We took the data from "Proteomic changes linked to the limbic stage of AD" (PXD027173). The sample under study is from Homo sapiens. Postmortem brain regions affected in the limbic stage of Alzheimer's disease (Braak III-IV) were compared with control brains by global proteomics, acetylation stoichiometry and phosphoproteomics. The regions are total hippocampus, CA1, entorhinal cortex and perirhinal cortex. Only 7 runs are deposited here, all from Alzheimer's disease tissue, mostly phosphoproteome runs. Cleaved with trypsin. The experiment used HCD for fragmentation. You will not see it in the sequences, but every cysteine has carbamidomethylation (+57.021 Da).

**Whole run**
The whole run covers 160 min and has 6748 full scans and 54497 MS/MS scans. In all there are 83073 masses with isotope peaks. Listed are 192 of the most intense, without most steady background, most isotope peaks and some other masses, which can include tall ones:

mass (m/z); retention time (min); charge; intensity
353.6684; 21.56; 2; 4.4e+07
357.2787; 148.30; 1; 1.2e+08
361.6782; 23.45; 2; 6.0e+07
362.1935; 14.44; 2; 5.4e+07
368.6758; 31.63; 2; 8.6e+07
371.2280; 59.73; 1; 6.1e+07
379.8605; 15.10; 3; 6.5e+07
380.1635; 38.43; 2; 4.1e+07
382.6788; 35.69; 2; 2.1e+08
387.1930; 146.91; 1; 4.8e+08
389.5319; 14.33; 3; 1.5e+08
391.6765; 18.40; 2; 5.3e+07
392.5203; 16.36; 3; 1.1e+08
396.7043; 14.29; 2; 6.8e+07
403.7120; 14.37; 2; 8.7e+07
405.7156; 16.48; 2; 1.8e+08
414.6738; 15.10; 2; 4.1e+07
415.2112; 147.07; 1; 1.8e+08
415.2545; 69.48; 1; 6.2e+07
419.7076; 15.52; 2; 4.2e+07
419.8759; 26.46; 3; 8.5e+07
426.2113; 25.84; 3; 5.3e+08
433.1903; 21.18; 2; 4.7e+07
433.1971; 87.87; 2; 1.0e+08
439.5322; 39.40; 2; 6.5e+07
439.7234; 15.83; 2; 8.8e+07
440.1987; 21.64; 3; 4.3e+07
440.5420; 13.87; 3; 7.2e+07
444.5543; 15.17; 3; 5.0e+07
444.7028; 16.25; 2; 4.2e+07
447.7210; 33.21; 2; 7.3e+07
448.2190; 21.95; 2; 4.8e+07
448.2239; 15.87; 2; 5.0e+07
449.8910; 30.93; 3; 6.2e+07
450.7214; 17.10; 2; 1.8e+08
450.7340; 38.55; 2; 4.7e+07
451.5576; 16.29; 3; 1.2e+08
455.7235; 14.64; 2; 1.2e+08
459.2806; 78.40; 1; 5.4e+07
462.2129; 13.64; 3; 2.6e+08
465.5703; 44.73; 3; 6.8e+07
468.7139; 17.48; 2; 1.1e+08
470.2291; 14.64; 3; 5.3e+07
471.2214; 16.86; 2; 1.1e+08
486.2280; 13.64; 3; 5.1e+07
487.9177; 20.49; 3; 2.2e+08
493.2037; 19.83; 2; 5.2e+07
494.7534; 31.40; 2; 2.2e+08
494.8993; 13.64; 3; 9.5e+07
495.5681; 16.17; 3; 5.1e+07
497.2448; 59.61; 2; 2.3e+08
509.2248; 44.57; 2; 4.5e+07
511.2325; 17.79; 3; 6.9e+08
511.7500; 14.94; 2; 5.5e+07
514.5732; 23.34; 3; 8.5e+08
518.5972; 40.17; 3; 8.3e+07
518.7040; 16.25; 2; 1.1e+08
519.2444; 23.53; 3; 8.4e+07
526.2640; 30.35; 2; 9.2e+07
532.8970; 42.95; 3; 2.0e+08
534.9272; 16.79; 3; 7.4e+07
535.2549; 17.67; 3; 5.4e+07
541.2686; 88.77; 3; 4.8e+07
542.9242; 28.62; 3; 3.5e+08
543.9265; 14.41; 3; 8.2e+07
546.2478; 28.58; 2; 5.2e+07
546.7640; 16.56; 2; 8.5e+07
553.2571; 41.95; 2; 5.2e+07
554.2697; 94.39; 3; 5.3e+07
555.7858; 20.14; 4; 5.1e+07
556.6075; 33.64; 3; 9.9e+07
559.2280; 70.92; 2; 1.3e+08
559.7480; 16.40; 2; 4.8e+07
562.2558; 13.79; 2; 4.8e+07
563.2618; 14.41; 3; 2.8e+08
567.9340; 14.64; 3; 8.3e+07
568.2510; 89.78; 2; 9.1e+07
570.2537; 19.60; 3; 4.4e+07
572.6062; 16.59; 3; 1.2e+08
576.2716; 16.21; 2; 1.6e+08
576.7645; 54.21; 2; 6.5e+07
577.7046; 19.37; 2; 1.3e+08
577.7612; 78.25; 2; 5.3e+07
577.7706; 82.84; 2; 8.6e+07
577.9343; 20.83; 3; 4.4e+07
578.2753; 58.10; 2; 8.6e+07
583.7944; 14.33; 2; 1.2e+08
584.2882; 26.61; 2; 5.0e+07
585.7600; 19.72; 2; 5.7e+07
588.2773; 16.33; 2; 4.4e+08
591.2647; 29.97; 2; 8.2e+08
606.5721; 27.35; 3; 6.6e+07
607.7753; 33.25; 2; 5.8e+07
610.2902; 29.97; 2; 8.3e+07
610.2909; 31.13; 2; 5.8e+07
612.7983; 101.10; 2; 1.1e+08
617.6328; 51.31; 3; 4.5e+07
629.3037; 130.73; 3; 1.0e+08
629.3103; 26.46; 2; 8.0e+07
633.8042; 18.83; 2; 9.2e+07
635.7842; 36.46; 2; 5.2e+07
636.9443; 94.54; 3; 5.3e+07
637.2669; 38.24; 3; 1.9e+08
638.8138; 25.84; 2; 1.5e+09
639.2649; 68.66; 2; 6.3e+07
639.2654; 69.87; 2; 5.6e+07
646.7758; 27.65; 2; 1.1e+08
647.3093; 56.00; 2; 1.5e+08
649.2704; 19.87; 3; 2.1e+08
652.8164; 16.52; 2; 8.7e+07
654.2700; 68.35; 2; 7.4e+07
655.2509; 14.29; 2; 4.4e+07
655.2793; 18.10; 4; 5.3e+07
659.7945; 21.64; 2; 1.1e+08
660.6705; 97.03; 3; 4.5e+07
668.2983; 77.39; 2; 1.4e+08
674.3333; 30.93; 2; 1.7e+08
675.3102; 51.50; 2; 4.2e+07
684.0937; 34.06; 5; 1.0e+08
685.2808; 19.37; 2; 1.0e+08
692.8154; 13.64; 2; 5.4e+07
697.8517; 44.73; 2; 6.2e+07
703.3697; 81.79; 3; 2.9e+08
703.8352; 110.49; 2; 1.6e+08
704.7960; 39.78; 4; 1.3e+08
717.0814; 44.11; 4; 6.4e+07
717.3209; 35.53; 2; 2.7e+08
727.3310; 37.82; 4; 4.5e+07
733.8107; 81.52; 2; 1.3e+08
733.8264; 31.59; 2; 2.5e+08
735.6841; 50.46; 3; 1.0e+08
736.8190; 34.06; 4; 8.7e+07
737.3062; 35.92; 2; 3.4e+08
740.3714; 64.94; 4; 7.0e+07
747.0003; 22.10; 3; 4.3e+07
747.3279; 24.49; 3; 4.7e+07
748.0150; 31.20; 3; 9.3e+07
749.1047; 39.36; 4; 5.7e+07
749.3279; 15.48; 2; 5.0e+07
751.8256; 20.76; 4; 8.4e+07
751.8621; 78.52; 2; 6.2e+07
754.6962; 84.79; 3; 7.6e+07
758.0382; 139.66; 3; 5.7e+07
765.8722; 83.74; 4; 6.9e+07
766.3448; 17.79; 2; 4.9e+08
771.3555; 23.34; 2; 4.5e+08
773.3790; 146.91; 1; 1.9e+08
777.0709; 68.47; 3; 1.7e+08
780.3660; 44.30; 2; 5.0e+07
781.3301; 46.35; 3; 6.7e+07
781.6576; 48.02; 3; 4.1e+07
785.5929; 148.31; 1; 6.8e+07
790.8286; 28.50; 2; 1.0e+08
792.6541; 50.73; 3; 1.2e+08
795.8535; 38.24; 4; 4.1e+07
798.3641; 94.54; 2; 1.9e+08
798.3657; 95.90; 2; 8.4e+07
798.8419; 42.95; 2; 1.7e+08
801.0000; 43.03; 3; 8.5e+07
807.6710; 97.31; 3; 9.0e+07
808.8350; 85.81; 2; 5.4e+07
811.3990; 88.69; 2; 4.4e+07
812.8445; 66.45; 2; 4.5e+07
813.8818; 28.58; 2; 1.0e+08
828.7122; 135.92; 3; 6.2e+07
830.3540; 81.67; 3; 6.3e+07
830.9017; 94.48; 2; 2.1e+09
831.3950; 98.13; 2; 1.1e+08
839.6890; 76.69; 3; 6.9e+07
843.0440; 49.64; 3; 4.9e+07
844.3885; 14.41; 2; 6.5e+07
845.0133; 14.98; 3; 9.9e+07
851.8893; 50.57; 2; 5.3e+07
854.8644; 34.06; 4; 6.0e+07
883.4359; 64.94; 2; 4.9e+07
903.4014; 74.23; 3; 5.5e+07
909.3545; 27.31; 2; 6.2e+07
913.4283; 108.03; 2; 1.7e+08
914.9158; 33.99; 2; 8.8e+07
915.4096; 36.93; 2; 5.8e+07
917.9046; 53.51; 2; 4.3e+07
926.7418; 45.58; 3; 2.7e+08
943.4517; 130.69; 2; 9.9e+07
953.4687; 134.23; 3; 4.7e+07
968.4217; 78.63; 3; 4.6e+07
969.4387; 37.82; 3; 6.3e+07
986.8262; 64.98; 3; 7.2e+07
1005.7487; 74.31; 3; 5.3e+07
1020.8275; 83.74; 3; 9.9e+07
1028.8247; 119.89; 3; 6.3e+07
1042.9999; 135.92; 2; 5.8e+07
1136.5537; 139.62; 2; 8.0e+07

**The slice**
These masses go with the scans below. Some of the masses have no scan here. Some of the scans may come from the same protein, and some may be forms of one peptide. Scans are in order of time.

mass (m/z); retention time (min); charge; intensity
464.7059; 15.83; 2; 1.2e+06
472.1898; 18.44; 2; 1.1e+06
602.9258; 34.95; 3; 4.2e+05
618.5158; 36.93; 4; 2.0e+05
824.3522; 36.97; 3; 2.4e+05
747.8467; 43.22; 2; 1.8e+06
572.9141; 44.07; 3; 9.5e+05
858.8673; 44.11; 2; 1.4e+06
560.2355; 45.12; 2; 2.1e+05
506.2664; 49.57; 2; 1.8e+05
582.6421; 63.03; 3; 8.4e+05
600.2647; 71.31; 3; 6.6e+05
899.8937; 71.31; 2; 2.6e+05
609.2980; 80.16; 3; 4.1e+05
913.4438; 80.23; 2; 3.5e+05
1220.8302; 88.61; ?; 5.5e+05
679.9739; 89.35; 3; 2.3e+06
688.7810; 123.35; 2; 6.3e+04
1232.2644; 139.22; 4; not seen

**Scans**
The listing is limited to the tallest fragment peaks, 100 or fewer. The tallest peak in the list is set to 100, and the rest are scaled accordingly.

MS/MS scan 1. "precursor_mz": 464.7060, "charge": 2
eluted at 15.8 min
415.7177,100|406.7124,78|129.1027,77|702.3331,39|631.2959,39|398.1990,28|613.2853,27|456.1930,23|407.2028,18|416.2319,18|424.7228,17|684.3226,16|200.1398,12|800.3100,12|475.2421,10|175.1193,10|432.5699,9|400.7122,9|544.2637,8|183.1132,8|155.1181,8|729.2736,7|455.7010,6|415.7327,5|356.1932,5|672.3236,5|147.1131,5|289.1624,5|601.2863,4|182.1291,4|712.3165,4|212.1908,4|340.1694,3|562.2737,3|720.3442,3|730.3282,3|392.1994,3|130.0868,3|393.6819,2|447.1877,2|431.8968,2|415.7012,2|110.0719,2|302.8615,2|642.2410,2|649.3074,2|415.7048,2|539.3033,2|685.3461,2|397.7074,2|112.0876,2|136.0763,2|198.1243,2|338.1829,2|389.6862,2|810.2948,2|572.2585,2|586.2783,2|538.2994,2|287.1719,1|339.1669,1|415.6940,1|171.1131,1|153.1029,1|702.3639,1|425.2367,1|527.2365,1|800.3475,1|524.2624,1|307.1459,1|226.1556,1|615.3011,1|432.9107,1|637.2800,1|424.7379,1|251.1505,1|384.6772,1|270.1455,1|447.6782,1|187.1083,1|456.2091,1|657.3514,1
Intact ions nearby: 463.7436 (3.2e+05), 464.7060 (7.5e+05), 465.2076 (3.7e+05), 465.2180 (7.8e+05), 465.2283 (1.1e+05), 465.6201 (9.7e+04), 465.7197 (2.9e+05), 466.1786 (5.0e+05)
ID: KASS(ph)WNR (very high)
Source protein: Neuronal-specific septin-3 (SEPTIN3, Q9UH03)
What each peak is:
- imm R-NH3, 112.0876
- y1, 175.1193
- b2-H2O, 182.1291
- b2-NH3, 183.1132
- b2, 200.1398
- b3-NH3, 270.1455
- b3, 287.1719
- y2, 289.1624
- b4-H3PO4, 356.1932
- parent-H3PO4(2+), 415.7177
- parent-H2O(2+), 455.7010
- parent-NH3(2+), 456.1930
- y3, 475.2421
- y4-H3PO4, 544.2637
- y5-H3PO4, 631.2959
- y4, 642.2410
- y6-H3PO4, 702.3331
- y5, 729.2736
- y6, 800.3100

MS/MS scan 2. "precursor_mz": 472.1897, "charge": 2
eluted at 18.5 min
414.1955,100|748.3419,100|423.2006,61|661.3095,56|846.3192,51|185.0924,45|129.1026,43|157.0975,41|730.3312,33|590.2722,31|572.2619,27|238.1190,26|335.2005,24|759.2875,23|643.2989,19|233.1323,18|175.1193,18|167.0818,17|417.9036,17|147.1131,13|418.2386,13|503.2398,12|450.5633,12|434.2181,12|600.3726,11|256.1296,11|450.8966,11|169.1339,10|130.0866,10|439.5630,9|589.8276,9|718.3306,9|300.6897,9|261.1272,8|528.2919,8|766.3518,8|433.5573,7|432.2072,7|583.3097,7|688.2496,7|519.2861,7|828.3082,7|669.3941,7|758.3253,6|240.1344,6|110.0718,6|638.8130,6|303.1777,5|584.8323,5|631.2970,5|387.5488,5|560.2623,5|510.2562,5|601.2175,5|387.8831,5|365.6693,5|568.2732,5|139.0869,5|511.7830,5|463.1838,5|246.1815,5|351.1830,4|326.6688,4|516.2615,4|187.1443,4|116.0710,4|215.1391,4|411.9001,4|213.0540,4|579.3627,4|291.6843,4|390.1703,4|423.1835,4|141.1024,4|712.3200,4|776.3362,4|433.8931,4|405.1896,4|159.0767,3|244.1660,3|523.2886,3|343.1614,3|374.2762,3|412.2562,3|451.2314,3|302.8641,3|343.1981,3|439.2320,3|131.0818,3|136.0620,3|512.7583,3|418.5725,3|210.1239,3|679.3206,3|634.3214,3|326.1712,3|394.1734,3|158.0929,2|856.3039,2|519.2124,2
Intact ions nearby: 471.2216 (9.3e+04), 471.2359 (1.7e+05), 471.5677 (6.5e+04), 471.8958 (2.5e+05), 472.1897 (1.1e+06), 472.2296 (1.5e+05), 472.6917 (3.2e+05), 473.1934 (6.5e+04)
ID: PSASS(ph)MQR (very high)
Source protein: Spectrin beta chain, non-erythrocytic 4 (SPTBN4, Q9H254)
What each peak is:
- SA-CO internal, 131.0818
- a2, 157.0975
- y1-NH3, 158.0929
- SA internal, 159.0767
- b2-H2O, 167.0818
- y1, 175.1193
- b2, 185.0924
- b3-H2O, 238.1190
- b3, 256.1296
- y2, 303.1777
- b4, 343.1614
- parent-H3PO4(2+), 423.2006
- y3, 434.2181
- parent-H2O(2+), 463.1838
- y4-H3PO4, 503.2398
- y5-H3PO4, 590.2722
- y4, 601.2175
- y6-H3PO4, 661.3095
- y5, 688.2496
- y7-H3PO4, 748.3419
- y6, 759.2875
- y7-H2O, 828.3082
- y7, 846.3192

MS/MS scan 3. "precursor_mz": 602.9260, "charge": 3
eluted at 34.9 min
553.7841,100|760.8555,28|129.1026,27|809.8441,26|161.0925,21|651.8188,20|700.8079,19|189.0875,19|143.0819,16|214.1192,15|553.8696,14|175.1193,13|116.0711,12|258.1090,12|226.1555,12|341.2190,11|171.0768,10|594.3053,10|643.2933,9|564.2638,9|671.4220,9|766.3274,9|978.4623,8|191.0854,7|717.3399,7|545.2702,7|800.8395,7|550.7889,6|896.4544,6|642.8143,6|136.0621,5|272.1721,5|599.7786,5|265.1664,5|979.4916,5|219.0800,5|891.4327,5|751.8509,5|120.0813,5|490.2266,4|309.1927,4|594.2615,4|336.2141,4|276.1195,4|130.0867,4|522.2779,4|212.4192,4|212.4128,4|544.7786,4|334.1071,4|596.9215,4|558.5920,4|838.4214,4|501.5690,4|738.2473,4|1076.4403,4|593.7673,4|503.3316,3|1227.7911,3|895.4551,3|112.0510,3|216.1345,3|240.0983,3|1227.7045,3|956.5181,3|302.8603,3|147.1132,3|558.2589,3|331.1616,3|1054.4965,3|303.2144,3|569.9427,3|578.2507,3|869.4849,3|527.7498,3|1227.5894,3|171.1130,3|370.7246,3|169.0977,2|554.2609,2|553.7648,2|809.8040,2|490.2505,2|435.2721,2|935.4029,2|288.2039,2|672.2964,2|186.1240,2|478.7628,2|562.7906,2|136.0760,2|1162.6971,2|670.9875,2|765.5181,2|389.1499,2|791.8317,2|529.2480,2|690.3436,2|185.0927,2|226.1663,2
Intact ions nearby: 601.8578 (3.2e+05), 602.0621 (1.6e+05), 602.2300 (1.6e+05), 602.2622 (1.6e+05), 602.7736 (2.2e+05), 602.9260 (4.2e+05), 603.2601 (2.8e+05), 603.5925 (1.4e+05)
ID: STSMDSGSSES(ph)PASLKR (very high)
Source protein: Intersectin-1 (ITSN1, Q15811)
What each peak is:
- a2, 161.0925
- b2-H2O, 171.0768
- y1, 175.1193
- b2, 189.0875
- b3-H2O, 258.1090
- b3, 276.1195
- y2, 303.2144
- SMD internal, 334.1071
- y6(2+), 336.2141
- y7-H3PO4(2+), 370.7246
- b4-H2O, 389.1499
- y9-H3PO4(2+), 478.7628
- y4, 503.3316
- y10-H3PO4(2+), 522.2779
- y9(2+), 527.7498
- y11-H3PO4(2+), 550.7889
- y12-H3PO4(2+), 594.3053
- parent-H2O(3+), 596.9215
- y11(2+), 599.7786
- y12(2+), 643.2933
- y13-H3PO4(2+), 651.8188
- y6, 671.4220
- y13(2+), 700.8079
- y14-H3PO4(2+), 717.3399
- y15-H3PO4(2+), 760.8555
- y14(2+), 766.3274
- y15-H2O(2+), 800.8395
- y15(2+), 809.8441
- y7, 838.4214
- y8-H3PO4, 869.4849
- y9-H3PO4, 956.5181
- y9, 1054.4965

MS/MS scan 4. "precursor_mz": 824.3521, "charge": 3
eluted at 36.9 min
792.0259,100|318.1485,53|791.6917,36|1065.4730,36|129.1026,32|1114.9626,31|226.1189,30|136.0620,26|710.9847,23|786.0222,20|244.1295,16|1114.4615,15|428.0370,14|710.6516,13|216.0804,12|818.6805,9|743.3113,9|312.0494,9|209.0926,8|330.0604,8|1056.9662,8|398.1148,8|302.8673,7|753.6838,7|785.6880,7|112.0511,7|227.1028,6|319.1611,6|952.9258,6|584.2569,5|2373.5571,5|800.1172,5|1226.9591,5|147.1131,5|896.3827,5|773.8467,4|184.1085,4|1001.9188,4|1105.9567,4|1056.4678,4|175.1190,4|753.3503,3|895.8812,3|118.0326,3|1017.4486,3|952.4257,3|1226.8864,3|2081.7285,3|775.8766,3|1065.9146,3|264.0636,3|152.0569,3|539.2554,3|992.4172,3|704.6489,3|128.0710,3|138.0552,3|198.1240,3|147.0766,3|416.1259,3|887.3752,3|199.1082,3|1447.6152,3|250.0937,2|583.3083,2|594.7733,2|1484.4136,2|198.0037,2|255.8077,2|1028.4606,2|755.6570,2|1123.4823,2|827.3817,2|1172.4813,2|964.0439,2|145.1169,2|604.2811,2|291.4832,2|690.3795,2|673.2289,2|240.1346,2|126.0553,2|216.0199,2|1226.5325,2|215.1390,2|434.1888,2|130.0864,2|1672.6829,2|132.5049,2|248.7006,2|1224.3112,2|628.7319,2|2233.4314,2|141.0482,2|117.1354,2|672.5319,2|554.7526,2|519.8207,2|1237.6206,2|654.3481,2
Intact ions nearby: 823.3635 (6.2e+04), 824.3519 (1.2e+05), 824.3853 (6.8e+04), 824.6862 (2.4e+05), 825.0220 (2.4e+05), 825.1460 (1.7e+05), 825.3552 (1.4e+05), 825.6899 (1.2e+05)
ID: DKPEIEDVGS(ph)DEEEEKKDGDK (very high)
Source protein: Heat shock protein HSP 90-alpha (HSP90AA1, P07900) (or a close relative)
What each peak is:
- y1-H2O, 129.1026
- y1-NH3, 130.0864
- y1, 147.1131
- b2-H2O, 226.1189
- b2-NH3, 227.1028
- b2, 244.1295
- y3, 319.1611
- y4, 434.1888
- y9(2+), 539.2554
- b5, 583.3083
- b11-H3PO4(2+), 584.2569
- y10-H2O(2+), 594.7733
- y6, 690.3795
- y19(3+), 743.3113
- y14-H3PO4(2+), 773.8467
- parent-H3PO4(3+), 791.6917
- parent-H3PO4(3+) 13C, 792.0259
- parent-NH3(3+), 818.6805
- b7, 827.3817
- y16-H3PO4(2+), 895.8812
- y16-H3PO4(2+) 13C, 896.3827
- y17-H3PO4(2+), 952.4257
- y17-H3PO4(2+) 13C, 952.9258
- y17-H2O(2+), 992.4172
- b19-H3PO4(2+), 1056.4678
- b19-H3PO4(2+) 13C, 1056.9662
- y19-H3PO4(2+), 1065.4730
- y19-NH3(2+), 1105.9567
- y19(2+), 1114.4615
- y19(2+) 13C, 1114.9626
- y13-H3PO4, 1447.6152

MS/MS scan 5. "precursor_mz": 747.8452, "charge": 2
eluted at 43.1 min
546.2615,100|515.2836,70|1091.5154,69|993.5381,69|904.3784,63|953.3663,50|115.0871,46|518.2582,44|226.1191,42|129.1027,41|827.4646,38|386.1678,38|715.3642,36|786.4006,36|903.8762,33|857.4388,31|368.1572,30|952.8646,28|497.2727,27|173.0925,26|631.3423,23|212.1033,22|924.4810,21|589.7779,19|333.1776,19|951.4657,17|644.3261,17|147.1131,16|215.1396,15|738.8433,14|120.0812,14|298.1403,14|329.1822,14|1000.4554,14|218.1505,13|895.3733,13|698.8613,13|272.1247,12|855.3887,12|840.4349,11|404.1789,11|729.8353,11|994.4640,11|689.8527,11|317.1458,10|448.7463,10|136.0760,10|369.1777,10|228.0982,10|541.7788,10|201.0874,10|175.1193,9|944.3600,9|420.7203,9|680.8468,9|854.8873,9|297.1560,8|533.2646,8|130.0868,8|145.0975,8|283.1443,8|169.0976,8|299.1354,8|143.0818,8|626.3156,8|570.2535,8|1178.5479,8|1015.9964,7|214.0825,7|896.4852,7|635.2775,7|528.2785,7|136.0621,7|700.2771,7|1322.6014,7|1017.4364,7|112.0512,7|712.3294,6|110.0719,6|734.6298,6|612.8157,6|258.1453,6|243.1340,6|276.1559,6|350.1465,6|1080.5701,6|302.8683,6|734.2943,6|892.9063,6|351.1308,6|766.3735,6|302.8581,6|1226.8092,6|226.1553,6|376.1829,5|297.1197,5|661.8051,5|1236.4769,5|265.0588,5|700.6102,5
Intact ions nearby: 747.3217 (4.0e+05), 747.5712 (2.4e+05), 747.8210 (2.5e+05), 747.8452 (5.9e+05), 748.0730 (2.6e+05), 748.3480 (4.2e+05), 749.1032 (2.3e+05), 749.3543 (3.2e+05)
ID: ATGSSPS(ph)PVLGQGEK (very high)
Source protein: Intersectin-1 (ITSN1, Q15811)
What each peak is:
- y1-H2O, 129.1027
- y1-NH3, 130.0868
- a2, 145.0975
- y1, 147.1131
- b2, 173.0925
- b3-H2O, 212.1033
- y2-H2O, 258.1453
- PS(ph) internal, 265.0588
- SSP internal, 272.1247
- y2, 276.1559
- b4-H2O, 299.1354
- b4, 317.1458
- y3, 333.1776
- a5, 376.1829
- b5-H2O, 386.1678
- b5, 404.1789
- y9-H3PO4(2+), 448.7463
- y10-H3PO4(2+), 497.2727
- y5, 518.2582
- y10(2+), 546.2615
- b7-H3PO4, 570.2535
- y11(2+), 589.7779
- y13-H3PO4(2+), 612.8157
- y6, 631.3423
- y13(2+), 661.8051
- parent-H3PO4(2+), 698.8613
- y14(2+), 712.3294
- parent-H2O(2+), 738.8433
- b9-H3PO4, 766.3735
- y8, 827.4646
- y9-H3PO4, 896.4852
- y10-H3PO4, 993.5381
- y9, 994.4640
- y11-H3PO4, 1080.5701
- y10, 1091.5154
- y11, 1178.5479
- y13, 1322.6014

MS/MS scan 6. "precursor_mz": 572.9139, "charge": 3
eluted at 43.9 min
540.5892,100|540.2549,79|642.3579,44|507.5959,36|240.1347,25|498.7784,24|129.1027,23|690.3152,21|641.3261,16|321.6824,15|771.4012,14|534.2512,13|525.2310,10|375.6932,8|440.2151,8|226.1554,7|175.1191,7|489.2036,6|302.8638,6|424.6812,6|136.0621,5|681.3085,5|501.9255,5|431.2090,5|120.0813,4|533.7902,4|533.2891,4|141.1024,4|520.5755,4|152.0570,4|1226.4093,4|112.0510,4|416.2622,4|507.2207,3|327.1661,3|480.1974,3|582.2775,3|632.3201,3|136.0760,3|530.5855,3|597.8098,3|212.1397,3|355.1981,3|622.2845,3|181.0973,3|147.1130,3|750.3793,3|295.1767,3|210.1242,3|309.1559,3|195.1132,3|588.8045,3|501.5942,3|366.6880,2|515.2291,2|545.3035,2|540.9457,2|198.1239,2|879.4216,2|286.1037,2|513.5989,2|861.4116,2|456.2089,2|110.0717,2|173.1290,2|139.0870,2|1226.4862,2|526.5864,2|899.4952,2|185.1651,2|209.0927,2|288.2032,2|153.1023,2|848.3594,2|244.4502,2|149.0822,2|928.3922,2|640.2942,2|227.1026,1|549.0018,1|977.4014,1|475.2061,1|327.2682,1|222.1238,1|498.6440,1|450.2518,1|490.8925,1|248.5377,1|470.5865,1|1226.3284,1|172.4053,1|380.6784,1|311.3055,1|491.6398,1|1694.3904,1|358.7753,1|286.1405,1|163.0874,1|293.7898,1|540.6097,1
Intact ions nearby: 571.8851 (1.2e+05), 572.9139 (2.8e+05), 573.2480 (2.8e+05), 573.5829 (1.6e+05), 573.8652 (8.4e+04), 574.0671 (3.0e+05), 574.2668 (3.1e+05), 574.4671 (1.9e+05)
ID: (ac)-S(ph)KSES(ph)PKEPEQLR (high)
Source protein: Heterogeneous nuclear ribonucleoprotein A1 (HNRNPA1, P09651) (or a close relative)
What each peak is:
- y1, 175.1191
- EP-H2O internal, 209.0927
- PK internal, 226.1554
- EP internal, 227.1026
- b2-H3PO4, 240.1347
- y2, 288.2032
- y5(2+), 321.6824
- b3-H3PO4, 327.1661
- PKE internal, 355.1981
- y3, 416.2622
- b7-H3PO4(2+), 424.6812
- y7(2+), 450.2518
- b4-H3PO4, 456.2089
- b8-H3PO4(2+), 489.2036
- y8(2+), 498.7784
- y9-H3PO4(2+), 533.2891
- y9-H3PO4(2+) 13C, 533.7902
- parent-H3PO4(3+), 540.2549
- parent-H3PO4(3+) 13C, 540.5892
- y4, 545.3035
- y9(2+), 582.2775
- y10-H3PO4(2+), 597.8098
- y11-H3PO4(2+), 641.3261
- y5, 642.3579
- y11-H2O(2+), 681.3085
- y11(2+), 690.3152
- y6, 771.4012
- b7-H3PO4, 848.3594
- y7, 899.4952
- b8-H3PO4, 977.4014

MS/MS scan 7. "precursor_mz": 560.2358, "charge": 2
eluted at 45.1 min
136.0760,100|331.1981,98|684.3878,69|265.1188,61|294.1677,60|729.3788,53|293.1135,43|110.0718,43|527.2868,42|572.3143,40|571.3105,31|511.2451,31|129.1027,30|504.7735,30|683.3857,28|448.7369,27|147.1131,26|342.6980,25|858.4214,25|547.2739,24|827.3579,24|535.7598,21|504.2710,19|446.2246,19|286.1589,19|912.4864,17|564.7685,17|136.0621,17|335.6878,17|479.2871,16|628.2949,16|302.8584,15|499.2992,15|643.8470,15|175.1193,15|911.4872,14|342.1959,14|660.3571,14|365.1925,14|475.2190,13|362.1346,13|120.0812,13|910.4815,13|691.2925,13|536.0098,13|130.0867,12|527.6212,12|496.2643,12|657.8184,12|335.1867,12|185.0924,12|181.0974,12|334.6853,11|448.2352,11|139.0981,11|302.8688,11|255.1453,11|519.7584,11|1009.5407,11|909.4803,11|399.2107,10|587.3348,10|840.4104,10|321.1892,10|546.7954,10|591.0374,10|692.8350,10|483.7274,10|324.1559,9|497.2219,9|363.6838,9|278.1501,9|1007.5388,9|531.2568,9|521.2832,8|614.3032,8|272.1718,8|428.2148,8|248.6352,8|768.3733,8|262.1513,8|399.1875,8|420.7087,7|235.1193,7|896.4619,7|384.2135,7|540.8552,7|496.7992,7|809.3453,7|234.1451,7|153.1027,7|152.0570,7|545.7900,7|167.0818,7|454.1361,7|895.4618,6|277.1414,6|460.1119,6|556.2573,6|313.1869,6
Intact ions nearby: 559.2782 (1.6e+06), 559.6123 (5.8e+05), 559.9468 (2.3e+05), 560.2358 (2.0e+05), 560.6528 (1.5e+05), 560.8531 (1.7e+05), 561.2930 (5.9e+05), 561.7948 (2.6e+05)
ID: YES(ph)LTDPSK (very high)
Source protein: Heat shock protein HSP 90-alpha (HSP90AA1, P07900) (or a close relative)
What each peak is:
- y1-H2O, 129.1027
- y1-NH3, 130.0867
- imm Y, 136.0760
- y1, 147.1131
- y2, 234.1451
- a2, 265.1188
- b2, 293.1135
- y3-H2O, 313.1869
- y3, 331.1981
- b3-H3PO4, 362.1346
- y7-H3PO4(2+), 365.1925
- y4-H2O, 428.2148
- y4, 446.2246
- b3, 460.1119
- b4-H3PO4, 475.2190
- parent-H3PO4(2+), 511.2451
- y5, 547.2739
- y6, 660.3571
- b6-H3PO4, 691.2925
- y7-H3PO4, 729.3788
- y7-H2O, 809.3453
- y7, 827.3579
- y8-H3PO4, 858.4214

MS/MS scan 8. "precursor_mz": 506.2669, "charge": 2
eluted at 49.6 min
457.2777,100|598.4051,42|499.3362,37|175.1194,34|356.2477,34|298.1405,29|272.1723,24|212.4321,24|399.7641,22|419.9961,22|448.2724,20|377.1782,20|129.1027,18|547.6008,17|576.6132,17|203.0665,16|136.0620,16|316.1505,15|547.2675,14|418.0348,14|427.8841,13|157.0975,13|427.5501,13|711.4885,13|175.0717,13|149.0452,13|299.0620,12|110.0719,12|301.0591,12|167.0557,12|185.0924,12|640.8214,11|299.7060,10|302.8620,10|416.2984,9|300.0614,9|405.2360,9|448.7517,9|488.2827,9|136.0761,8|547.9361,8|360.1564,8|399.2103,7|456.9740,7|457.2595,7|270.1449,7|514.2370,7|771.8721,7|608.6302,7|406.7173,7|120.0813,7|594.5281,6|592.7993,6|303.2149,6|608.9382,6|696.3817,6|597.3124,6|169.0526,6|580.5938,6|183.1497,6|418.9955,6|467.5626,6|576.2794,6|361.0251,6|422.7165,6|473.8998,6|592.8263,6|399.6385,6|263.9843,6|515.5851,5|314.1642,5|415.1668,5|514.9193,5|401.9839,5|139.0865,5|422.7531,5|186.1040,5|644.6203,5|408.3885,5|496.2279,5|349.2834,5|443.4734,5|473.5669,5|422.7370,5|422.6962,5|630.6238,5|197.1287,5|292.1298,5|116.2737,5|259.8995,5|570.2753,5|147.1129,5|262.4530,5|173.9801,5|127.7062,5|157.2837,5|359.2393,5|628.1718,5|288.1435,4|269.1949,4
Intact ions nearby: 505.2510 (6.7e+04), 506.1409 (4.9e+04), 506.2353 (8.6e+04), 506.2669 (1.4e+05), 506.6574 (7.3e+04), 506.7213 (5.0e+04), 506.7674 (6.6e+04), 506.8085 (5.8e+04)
ID: DSLVT(ph)LKR (very high)
Source protein: Intersectin-1 (ITSN1, Q15811)
What each peak is:
- a2, 175.0717
- y1, 175.1194
- b2, 203.0665
- b3-H2O, 298.1405
- y5-H3PO4(2+), 299.7060
- y2, 303.2149
- b3, 316.1505
- y6-H3PO4(2+), 356.2477
- y7-H3PO4(2+), 399.7641
- y6(2+), 405.2360
- y3, 416.2984
- y7(2+), 448.7517
- parent-H3PO4(2+), 457.2777
- y4-H3PO4, 499.3362
- y4, 597.3124
- y5-H3PO4, 598.4051
- y5, 696.3817
- y6-H3PO4, 711.4885

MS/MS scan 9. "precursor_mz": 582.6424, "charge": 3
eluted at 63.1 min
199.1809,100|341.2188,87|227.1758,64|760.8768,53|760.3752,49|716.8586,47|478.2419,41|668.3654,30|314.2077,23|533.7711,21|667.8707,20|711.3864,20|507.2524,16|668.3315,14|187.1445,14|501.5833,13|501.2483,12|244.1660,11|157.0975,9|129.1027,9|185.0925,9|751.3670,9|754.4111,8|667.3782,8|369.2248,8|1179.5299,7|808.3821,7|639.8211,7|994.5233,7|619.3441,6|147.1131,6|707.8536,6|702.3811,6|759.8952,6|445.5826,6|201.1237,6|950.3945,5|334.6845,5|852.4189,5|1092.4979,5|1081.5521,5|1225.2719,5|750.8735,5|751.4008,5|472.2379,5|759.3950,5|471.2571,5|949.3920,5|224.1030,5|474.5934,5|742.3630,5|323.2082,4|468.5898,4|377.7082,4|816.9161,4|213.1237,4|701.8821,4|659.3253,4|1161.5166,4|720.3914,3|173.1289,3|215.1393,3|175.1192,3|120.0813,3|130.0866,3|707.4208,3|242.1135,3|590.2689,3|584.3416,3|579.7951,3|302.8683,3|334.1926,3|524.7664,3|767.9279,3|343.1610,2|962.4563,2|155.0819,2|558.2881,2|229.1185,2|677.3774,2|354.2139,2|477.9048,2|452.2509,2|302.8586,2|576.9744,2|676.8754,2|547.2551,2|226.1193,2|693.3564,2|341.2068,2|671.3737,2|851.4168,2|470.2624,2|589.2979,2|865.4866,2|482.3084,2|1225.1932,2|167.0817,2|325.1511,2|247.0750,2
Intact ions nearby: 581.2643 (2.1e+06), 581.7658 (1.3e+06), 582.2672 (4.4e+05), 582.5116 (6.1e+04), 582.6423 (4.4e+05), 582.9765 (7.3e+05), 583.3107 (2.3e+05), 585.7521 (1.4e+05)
ID: LLSPGTSKIT(ph)PTEPPK (very high)
Source protein: Intersectin-1 (ITSN1, Q15811)
What each peak is:
- y1-H2O, 129.1027
- y1-NH3, 130.0866
- y1, 147.1131
- PG internal, 155.0819
- SP-CO internal, 157.0975
- SP-H2O internal, 167.0817
- LS-CO internal, 173.1289
- SP internal, 185.0925
- a2, 199.1809
- LS internal, 201.1237
- SPG-H2O internal, 224.1030
- b2, 227.1758
- SPG internal, 242.1135
- y2, 244.1660
- b3, 314.2077
- y3-H2O, 323.2082
- y6(2+), 334.6845
- y3, 341.2188
- SPGT internal, 343.1610
- y4-H2O, 452.2509
- y4, 470.2624
- PGTSK internal, 471.2571
- y13(3+), 478.2419
- y14(3+), 507.2524
- b11-NH3(2+), 579.7951
- PGTSKI internal, 584.3416
- y10(2+), 589.2979
- y12-H3PO4(2+), 619.3441
- y11(2+), 639.8211
- y12-H2O(2+), 659.3253
- y13-H3PO4(2+), 667.8707
- y12(2+), 668.3315
- y6, 668.3654
- y13-H2O(2+), 707.8536
- y14-H3PO4(2+), 711.3864
- y13(2+), 716.8586
- y14-H2O(2+), 751.3670
- y7-H3PO4, 751.4008
- y14(2+), 760.3752
- y14(2+) 13C, 760.8768
- y15-H3PO4(2+), 767.9279
- y15(2+), 816.9161
- y8, 962.4563

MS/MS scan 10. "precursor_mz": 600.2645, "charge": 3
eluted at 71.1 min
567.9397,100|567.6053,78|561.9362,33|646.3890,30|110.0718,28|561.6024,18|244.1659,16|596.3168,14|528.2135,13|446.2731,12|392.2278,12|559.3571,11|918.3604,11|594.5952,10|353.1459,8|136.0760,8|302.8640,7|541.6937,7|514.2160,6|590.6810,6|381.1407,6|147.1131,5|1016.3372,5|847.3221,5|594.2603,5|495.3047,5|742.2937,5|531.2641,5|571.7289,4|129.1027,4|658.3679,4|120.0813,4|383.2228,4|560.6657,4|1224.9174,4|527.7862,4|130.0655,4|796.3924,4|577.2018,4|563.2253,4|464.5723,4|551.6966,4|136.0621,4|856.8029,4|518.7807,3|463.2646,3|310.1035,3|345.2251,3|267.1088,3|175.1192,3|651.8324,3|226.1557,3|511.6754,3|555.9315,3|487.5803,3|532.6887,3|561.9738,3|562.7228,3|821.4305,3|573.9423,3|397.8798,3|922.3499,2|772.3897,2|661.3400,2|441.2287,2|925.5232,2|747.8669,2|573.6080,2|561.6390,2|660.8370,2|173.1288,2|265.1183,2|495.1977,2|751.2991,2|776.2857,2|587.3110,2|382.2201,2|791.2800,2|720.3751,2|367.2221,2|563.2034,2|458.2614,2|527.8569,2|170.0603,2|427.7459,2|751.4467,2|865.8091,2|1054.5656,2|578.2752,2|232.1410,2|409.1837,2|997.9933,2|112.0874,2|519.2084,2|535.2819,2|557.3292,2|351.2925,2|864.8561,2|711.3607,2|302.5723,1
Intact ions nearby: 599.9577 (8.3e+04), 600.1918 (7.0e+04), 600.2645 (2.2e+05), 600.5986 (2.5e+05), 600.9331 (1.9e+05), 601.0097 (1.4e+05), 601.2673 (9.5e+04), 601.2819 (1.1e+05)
ID: (pyro)-QES(ph)AEHEAAHSLTLGR (very high)
Source protein: Spectrin beta chain, non-erythrocytic 4 (SPTBN4, Q9H254)
What each peak is:
- imm H, 110.0718
- imm R-NH3, 112.0874
- y1, 175.1192
- y2, 232.1410
- EH internal, 267.1088
- b3-H3PO4, 310.1035
- y3, 345.2251
- b4-H3PO4, 381.1407
- y7-H2O(2+), 383.2228
- y7(2+), 392.2278
- HEAA internal, 409.1837
- y8(2+), 427.7459
- y4, 446.2731
- y9(2+), 463.2646
- y13(3+), 464.5723
- y10-H2O(2+), 518.7807
- y10(2+), 527.7862
- b10-H3PO4(2+), 528.2135
- y5, 559.3571
- parent-H3PO4(3+), 567.6053
- parent-H3PO4(3+) 13C, 567.9397
- b11-H3PO4(2+), 571.7289
- b10(2+), 577.2018
- y11-H2O(2+), 587.3110
- parent-H2O(3+), 594.2603
- parent-H2O(3+) 13C, 594.5952
- y11(2+), 596.3168
- y6, 646.3890
- y12-H2O(2+), 651.8324
- y12(2+), 660.8370
- y12(2+) 13C, 661.3400
- b7-H3PO4, 776.2857
- b8-H3PO4, 847.3221
- b9-H3PO4, 918.3604
- y9, 925.5232
- b9, 1016.3372
- y10, 1054.5656

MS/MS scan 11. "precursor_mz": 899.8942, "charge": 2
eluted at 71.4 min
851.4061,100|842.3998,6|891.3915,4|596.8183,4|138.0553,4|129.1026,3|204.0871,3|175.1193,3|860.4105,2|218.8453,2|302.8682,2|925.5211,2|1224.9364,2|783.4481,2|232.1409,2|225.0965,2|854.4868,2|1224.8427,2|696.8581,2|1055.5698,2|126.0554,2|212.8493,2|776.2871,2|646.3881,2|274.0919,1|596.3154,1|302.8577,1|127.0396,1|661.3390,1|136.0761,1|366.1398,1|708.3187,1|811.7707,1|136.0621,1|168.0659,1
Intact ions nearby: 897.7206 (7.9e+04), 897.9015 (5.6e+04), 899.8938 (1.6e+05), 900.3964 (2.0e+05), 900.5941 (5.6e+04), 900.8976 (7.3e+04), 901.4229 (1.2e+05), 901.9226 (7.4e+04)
The same neutral mass as scan 10, in a different charge state and at about the same time. Recurring here: that scan's y1, y2, y6, y9 and y11(2+).
ID: (pyro)-QES(ph)AEHEAAHSLTLGR (high)
Source protein: Spectrin beta chain, non-erythrocytic 4 (SPTBN4, Q9H254)
What each peak is:
- y1, 175.1193
- y2, 232.1409
- y11(2+), 596.3154
- y6, 646.3881
- b7-H3PO4, 776.2871
- y7, 783.4481
- y8, 854.4868
- y9, 925.5211

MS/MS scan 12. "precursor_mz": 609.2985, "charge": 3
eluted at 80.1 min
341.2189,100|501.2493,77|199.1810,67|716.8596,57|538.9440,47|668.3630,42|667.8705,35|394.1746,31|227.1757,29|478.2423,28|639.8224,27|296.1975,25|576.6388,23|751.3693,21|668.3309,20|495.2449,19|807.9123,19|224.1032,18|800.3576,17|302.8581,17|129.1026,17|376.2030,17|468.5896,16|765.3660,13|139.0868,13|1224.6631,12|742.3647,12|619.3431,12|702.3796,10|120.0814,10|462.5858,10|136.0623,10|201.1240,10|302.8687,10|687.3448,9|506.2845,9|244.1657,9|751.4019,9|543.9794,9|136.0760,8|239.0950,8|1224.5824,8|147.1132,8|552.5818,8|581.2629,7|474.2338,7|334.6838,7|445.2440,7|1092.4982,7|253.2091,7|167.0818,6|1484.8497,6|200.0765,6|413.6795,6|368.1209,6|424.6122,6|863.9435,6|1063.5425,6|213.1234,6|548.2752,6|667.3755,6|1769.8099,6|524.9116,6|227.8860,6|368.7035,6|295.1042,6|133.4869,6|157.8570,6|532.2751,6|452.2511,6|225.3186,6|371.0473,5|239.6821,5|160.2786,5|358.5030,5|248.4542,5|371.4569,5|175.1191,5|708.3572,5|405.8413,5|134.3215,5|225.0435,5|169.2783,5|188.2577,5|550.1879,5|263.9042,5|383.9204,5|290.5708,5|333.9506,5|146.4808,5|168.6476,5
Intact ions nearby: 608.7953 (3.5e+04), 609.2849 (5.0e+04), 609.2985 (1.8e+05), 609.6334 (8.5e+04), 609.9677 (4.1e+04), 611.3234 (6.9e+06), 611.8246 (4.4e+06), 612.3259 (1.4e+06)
Compared with scan 9, this peptide measures about 79.97 Da heavier. Recurring here: scan 9's y2, y3, y6, y6(2+), y11(2+), y12(2+), y13(2+) and y13(3+). Shifted by that mass, divided by the ion's charge: scan 9's b3 to 394.1746, y14(2+) to 800.3576.
ID: LLS(ph)PGTSKIT(ph)PTEPPK (high)
Source protein: Intersectin-1 (ITSN1, Q15811)
What each peak is:
- y1-H2O, 129.1026
- y1, 147.1132
- a2, 199.1810
- b2, 227.1757
- y2, 244.1657
- IT(ph) internal, 295.1042
- b3-H3PO4, 296.1975
- y6(2+), 334.6838
- y3, 341.2189
- y7-H3PO4(2+), 376.2030
- b3, 394.1746
- y4-H2O, 452.2511
- y13(3+), 478.2423
- parent-H3PO4(3+), 576.6388
- y12-H3PO4(2+), 619.3431
- y11(2+), 639.8224
- y13-H3PO4(2+), 667.8705
- y12(2+), 668.3309
- y6, 668.3630
- y13(2+), 716.8596
- y14-H3PO4(2+), 751.3693
- y7-H3PO4, 751.4019
- y14(2+), 800.3576
- y15-H3PO4(2+), 807.9123

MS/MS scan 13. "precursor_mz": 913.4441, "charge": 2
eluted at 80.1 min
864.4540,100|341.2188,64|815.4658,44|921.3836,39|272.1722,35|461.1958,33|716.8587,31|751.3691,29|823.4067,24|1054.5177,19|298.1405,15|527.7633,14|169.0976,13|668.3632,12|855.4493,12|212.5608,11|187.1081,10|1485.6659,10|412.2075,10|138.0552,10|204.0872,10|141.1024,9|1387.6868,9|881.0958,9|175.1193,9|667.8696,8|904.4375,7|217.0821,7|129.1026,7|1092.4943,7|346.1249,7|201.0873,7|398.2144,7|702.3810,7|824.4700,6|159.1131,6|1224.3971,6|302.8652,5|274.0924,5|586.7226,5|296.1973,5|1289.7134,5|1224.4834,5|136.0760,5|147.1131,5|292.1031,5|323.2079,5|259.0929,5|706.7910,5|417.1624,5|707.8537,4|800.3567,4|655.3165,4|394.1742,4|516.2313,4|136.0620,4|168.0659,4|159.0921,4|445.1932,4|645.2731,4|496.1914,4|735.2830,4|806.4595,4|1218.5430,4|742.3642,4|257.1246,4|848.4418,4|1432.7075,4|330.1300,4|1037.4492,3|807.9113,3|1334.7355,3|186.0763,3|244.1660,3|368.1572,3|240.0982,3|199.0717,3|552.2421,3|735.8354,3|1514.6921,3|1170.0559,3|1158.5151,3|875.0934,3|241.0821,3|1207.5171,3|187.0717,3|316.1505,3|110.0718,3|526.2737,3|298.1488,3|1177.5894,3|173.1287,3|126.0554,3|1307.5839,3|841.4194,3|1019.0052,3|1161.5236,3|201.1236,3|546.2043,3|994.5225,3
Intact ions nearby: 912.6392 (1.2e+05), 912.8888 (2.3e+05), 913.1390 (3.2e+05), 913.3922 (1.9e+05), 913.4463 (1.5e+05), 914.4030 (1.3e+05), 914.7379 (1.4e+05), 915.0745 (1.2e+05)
The same neutral mass as scan 12, in a different charge state and at about the same time. The peaks in common include scan 12's b3, y1, y2, y3, y6, y13(2+) and y14(2+).
ID: LLS(ph)PGTSKIT(ph)PTEPPK (moderate) / LLS(ph)PGTS(ph)KITPTEPPK (very low)
The fragments leave the site open.
Source protein: Intersectin-1 (ITSN1, Q15811)
What each peak is (first sequence):
- y1-H2O, 129.1026
- y1, 147.1131
- y2, 244.1660
- b3-H3PO4, 296.1973
- y3-H2O, 323.2079
- y3, 341.2188
- b3, 394.1742
- y13-H3PO4(2+), 667.8696
- y6, 668.3632
- y13-H2O(2+), 707.8537
- y13(2+), 716.8587
- y14-H3PO4(2+), 751.3691
- y14(2+), 800.3567
- y15-H3PO4(2+), 807.9113
- parent-H3PO4(2+), 864.4540
- parent-H2O(2+), 904.4375
- b10, 1158.5151
- y10, 1177.5894
- y13-H3PO4, 1334.7355
- b13-H3PO4, 1387.6868
- y13, 1432.7075
- b13, 1485.6659

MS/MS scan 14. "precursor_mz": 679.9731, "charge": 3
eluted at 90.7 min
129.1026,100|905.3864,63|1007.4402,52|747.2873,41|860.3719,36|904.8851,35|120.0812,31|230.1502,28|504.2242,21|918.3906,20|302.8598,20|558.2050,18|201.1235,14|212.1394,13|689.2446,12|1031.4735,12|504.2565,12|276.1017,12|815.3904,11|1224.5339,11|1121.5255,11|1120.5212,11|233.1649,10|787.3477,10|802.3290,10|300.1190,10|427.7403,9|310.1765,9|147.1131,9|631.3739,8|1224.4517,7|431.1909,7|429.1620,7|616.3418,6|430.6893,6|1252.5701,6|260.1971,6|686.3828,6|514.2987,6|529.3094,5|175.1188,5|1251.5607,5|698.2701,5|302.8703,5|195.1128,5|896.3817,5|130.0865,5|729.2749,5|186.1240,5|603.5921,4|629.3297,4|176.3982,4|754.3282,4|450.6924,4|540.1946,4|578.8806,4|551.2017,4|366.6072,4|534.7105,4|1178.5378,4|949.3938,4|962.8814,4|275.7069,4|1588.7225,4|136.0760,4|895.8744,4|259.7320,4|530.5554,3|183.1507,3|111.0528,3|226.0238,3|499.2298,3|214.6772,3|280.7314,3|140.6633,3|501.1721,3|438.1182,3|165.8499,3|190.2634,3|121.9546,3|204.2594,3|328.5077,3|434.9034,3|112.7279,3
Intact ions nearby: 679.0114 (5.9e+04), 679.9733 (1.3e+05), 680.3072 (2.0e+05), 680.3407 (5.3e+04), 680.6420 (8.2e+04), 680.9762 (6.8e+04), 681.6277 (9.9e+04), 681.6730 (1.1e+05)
ID: TKPSDEEMLFIY(ph)GHYK (very high)
Source protein: Acyl-CoA-binding protein (DBI, P07108)
What each peak is:
- imm F, 120.0812
- y1-H2O, 129.1026
- y1-NH3, 130.0865
- imm Y, 136.0760
- y1, 147.1131
- b2-H2O, 212.1394
- b2, 230.1502
- PSD internal, 300.1190
- y2, 310.1765
- PSDE internal, 429.1620
- y6(2+), 430.6893
- Y(ph)GH internal, 438.1182
- b8-H2O(2+), 450.6924
- y7(2+), 504.2242
- y4, 504.2565
- IY(ph)GH internal, 551.2017
- PSDEE internal, 558.2050
- y14(3+), 603.5921
- PSDEEM internal, 689.2446
- y5, 747.2873
- b7, 787.3477
- y6, 860.3719
- y14-H2O(2+), 895.8744
- y14-H2O(2+) 13C, 896.3817
- y14(2+), 904.8851
- y14(2+) 13C, 905.3864
- b8, 918.3906
- y7, 1007.4402
- b9, 1031.4735
- y8, 1120.5212
- y8 13C, 1121.5255
- b10, 1178.5378
- y9, 1251.5607
- y9 13C, 1252.5701

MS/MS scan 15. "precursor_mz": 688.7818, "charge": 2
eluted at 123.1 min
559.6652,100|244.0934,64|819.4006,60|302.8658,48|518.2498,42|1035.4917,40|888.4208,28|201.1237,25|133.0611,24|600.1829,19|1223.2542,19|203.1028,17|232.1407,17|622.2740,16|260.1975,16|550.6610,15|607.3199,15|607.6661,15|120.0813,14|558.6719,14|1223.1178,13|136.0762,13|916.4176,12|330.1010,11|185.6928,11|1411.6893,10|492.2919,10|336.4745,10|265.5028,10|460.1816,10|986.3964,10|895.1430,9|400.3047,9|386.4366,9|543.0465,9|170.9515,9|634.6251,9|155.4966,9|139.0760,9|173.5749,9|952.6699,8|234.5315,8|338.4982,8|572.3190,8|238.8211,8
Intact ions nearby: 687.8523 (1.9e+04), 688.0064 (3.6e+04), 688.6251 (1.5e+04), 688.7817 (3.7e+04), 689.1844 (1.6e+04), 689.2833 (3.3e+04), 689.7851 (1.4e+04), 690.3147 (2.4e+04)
ID: DQFS(ph)PDDFLGR (very high)
Source protein: Intersectin-1 (ITSN1, Q15811) (or a close relative)
What each peak is:
- imm F, 120.0813
- y2, 232.1407
- b2, 244.0934
- b4-H3PO4, 460.1816
- y4, 492.2919
- y9-H3PO4(2+), 518.2498
- y5, 607.3199
- y7, 819.4006
- y8-H3PO4, 888.4208
- y8, 986.3964
- y9-H3PO4, 1035.4917

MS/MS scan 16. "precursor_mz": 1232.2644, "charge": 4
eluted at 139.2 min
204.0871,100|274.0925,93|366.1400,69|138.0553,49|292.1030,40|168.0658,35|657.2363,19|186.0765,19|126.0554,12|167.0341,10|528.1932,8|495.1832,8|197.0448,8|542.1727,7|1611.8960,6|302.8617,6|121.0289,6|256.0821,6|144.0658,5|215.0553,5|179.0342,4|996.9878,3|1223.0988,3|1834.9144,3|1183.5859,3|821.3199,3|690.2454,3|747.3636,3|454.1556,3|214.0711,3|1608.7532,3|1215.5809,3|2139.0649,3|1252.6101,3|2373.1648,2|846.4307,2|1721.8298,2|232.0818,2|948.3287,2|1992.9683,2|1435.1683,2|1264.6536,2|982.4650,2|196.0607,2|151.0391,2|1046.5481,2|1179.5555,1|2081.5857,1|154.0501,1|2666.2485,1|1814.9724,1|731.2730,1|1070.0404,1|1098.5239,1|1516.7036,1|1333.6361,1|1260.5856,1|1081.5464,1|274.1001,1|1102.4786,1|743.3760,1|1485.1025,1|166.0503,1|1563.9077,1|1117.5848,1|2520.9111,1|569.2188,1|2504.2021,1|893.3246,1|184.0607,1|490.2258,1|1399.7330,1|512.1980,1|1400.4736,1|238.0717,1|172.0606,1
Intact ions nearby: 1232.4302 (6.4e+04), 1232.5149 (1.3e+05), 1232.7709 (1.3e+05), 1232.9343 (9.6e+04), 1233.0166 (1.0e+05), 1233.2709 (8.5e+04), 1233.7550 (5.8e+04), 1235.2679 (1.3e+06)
ID: unassigned

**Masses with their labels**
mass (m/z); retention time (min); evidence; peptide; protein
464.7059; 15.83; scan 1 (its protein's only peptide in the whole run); KASS(ph)WNR; SEPTIN3 (rests on one peptide)
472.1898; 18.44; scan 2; PSASS(ph)MQR; SPTBN4
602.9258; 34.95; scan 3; STSMDSGSSES(ph)PASLKR; ITSN1
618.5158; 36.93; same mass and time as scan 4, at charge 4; DKPEIEDVGS(ph)DEEEEKKDGDK; HSP90AA1 (or a close relative)
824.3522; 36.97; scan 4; DKPEIEDVGS(ph)DEEEEKKDGDK; HSP90AA1 (or a close relative)
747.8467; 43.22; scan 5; ATGSSPS(ph)PVLGQGEK; ITSN1
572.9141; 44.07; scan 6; (ac)-S(ph)KSES(ph)PKEPEQLR; HNRNPA1 (or a close relative)
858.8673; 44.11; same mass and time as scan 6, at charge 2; (ac)-S(ph)KSES(ph)PKEPEQLR; HNRNPA1 (or a close relative)
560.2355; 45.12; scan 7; YES(ph)LTDPSK; HSP90AA1 (or a close relative)
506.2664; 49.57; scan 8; DSLVT(ph)LKR; ITSN1
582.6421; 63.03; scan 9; LLSPGTSKIT(ph)PTEPPK; ITSN1
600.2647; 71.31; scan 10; (pyro)-QES(ph)AEHEAAHSLTLGR; SPTBN4
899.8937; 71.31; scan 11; (pyro)-QES(ph)AEHEAAHSLTLGR; SPTBN4
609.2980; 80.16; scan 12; LLS(ph)PGTSKIT(ph)PTEPPK; ITSN1
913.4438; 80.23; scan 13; LLS(ph)PGTSKIT(ph)PTEPPK (site uncertain); ITSN1
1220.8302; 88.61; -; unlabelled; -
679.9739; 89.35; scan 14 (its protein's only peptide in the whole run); TKPSDEEMLFIY(ph)GHYK; DBI (rests on one peptide)
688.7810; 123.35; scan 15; DQFS(ph)PDDFLGR; ITSN1 (or a close relative)
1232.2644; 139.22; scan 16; unlabelled; -

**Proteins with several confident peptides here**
- Scans 2, 10 and 11: 2 peptides of Spectrin beta chain, non-erythrocytic 4 (SPTBN4, Q9H254). These scans cover residues 1868-1875 and 2270-2285 of its 2564 residues.
- Scans 3, 5, 8, 9, 12, 13 and 15: 5 peptides of Intersectin-1 (ITSN1, Q15811). These scans cover residues 563-570, 898-912, 976-992, 1135-1150 and 1667-1677 of its 1721 residues. 1 of the peptides could also come from a close relative.
- Scans 4 and 7: 2 peptides of Heat shock protein HSP 90-alpha (HSP90AA1, P07900). These scans cover residues 61-69 and 254-274 of its 732 residues. Each could also come from a close relative.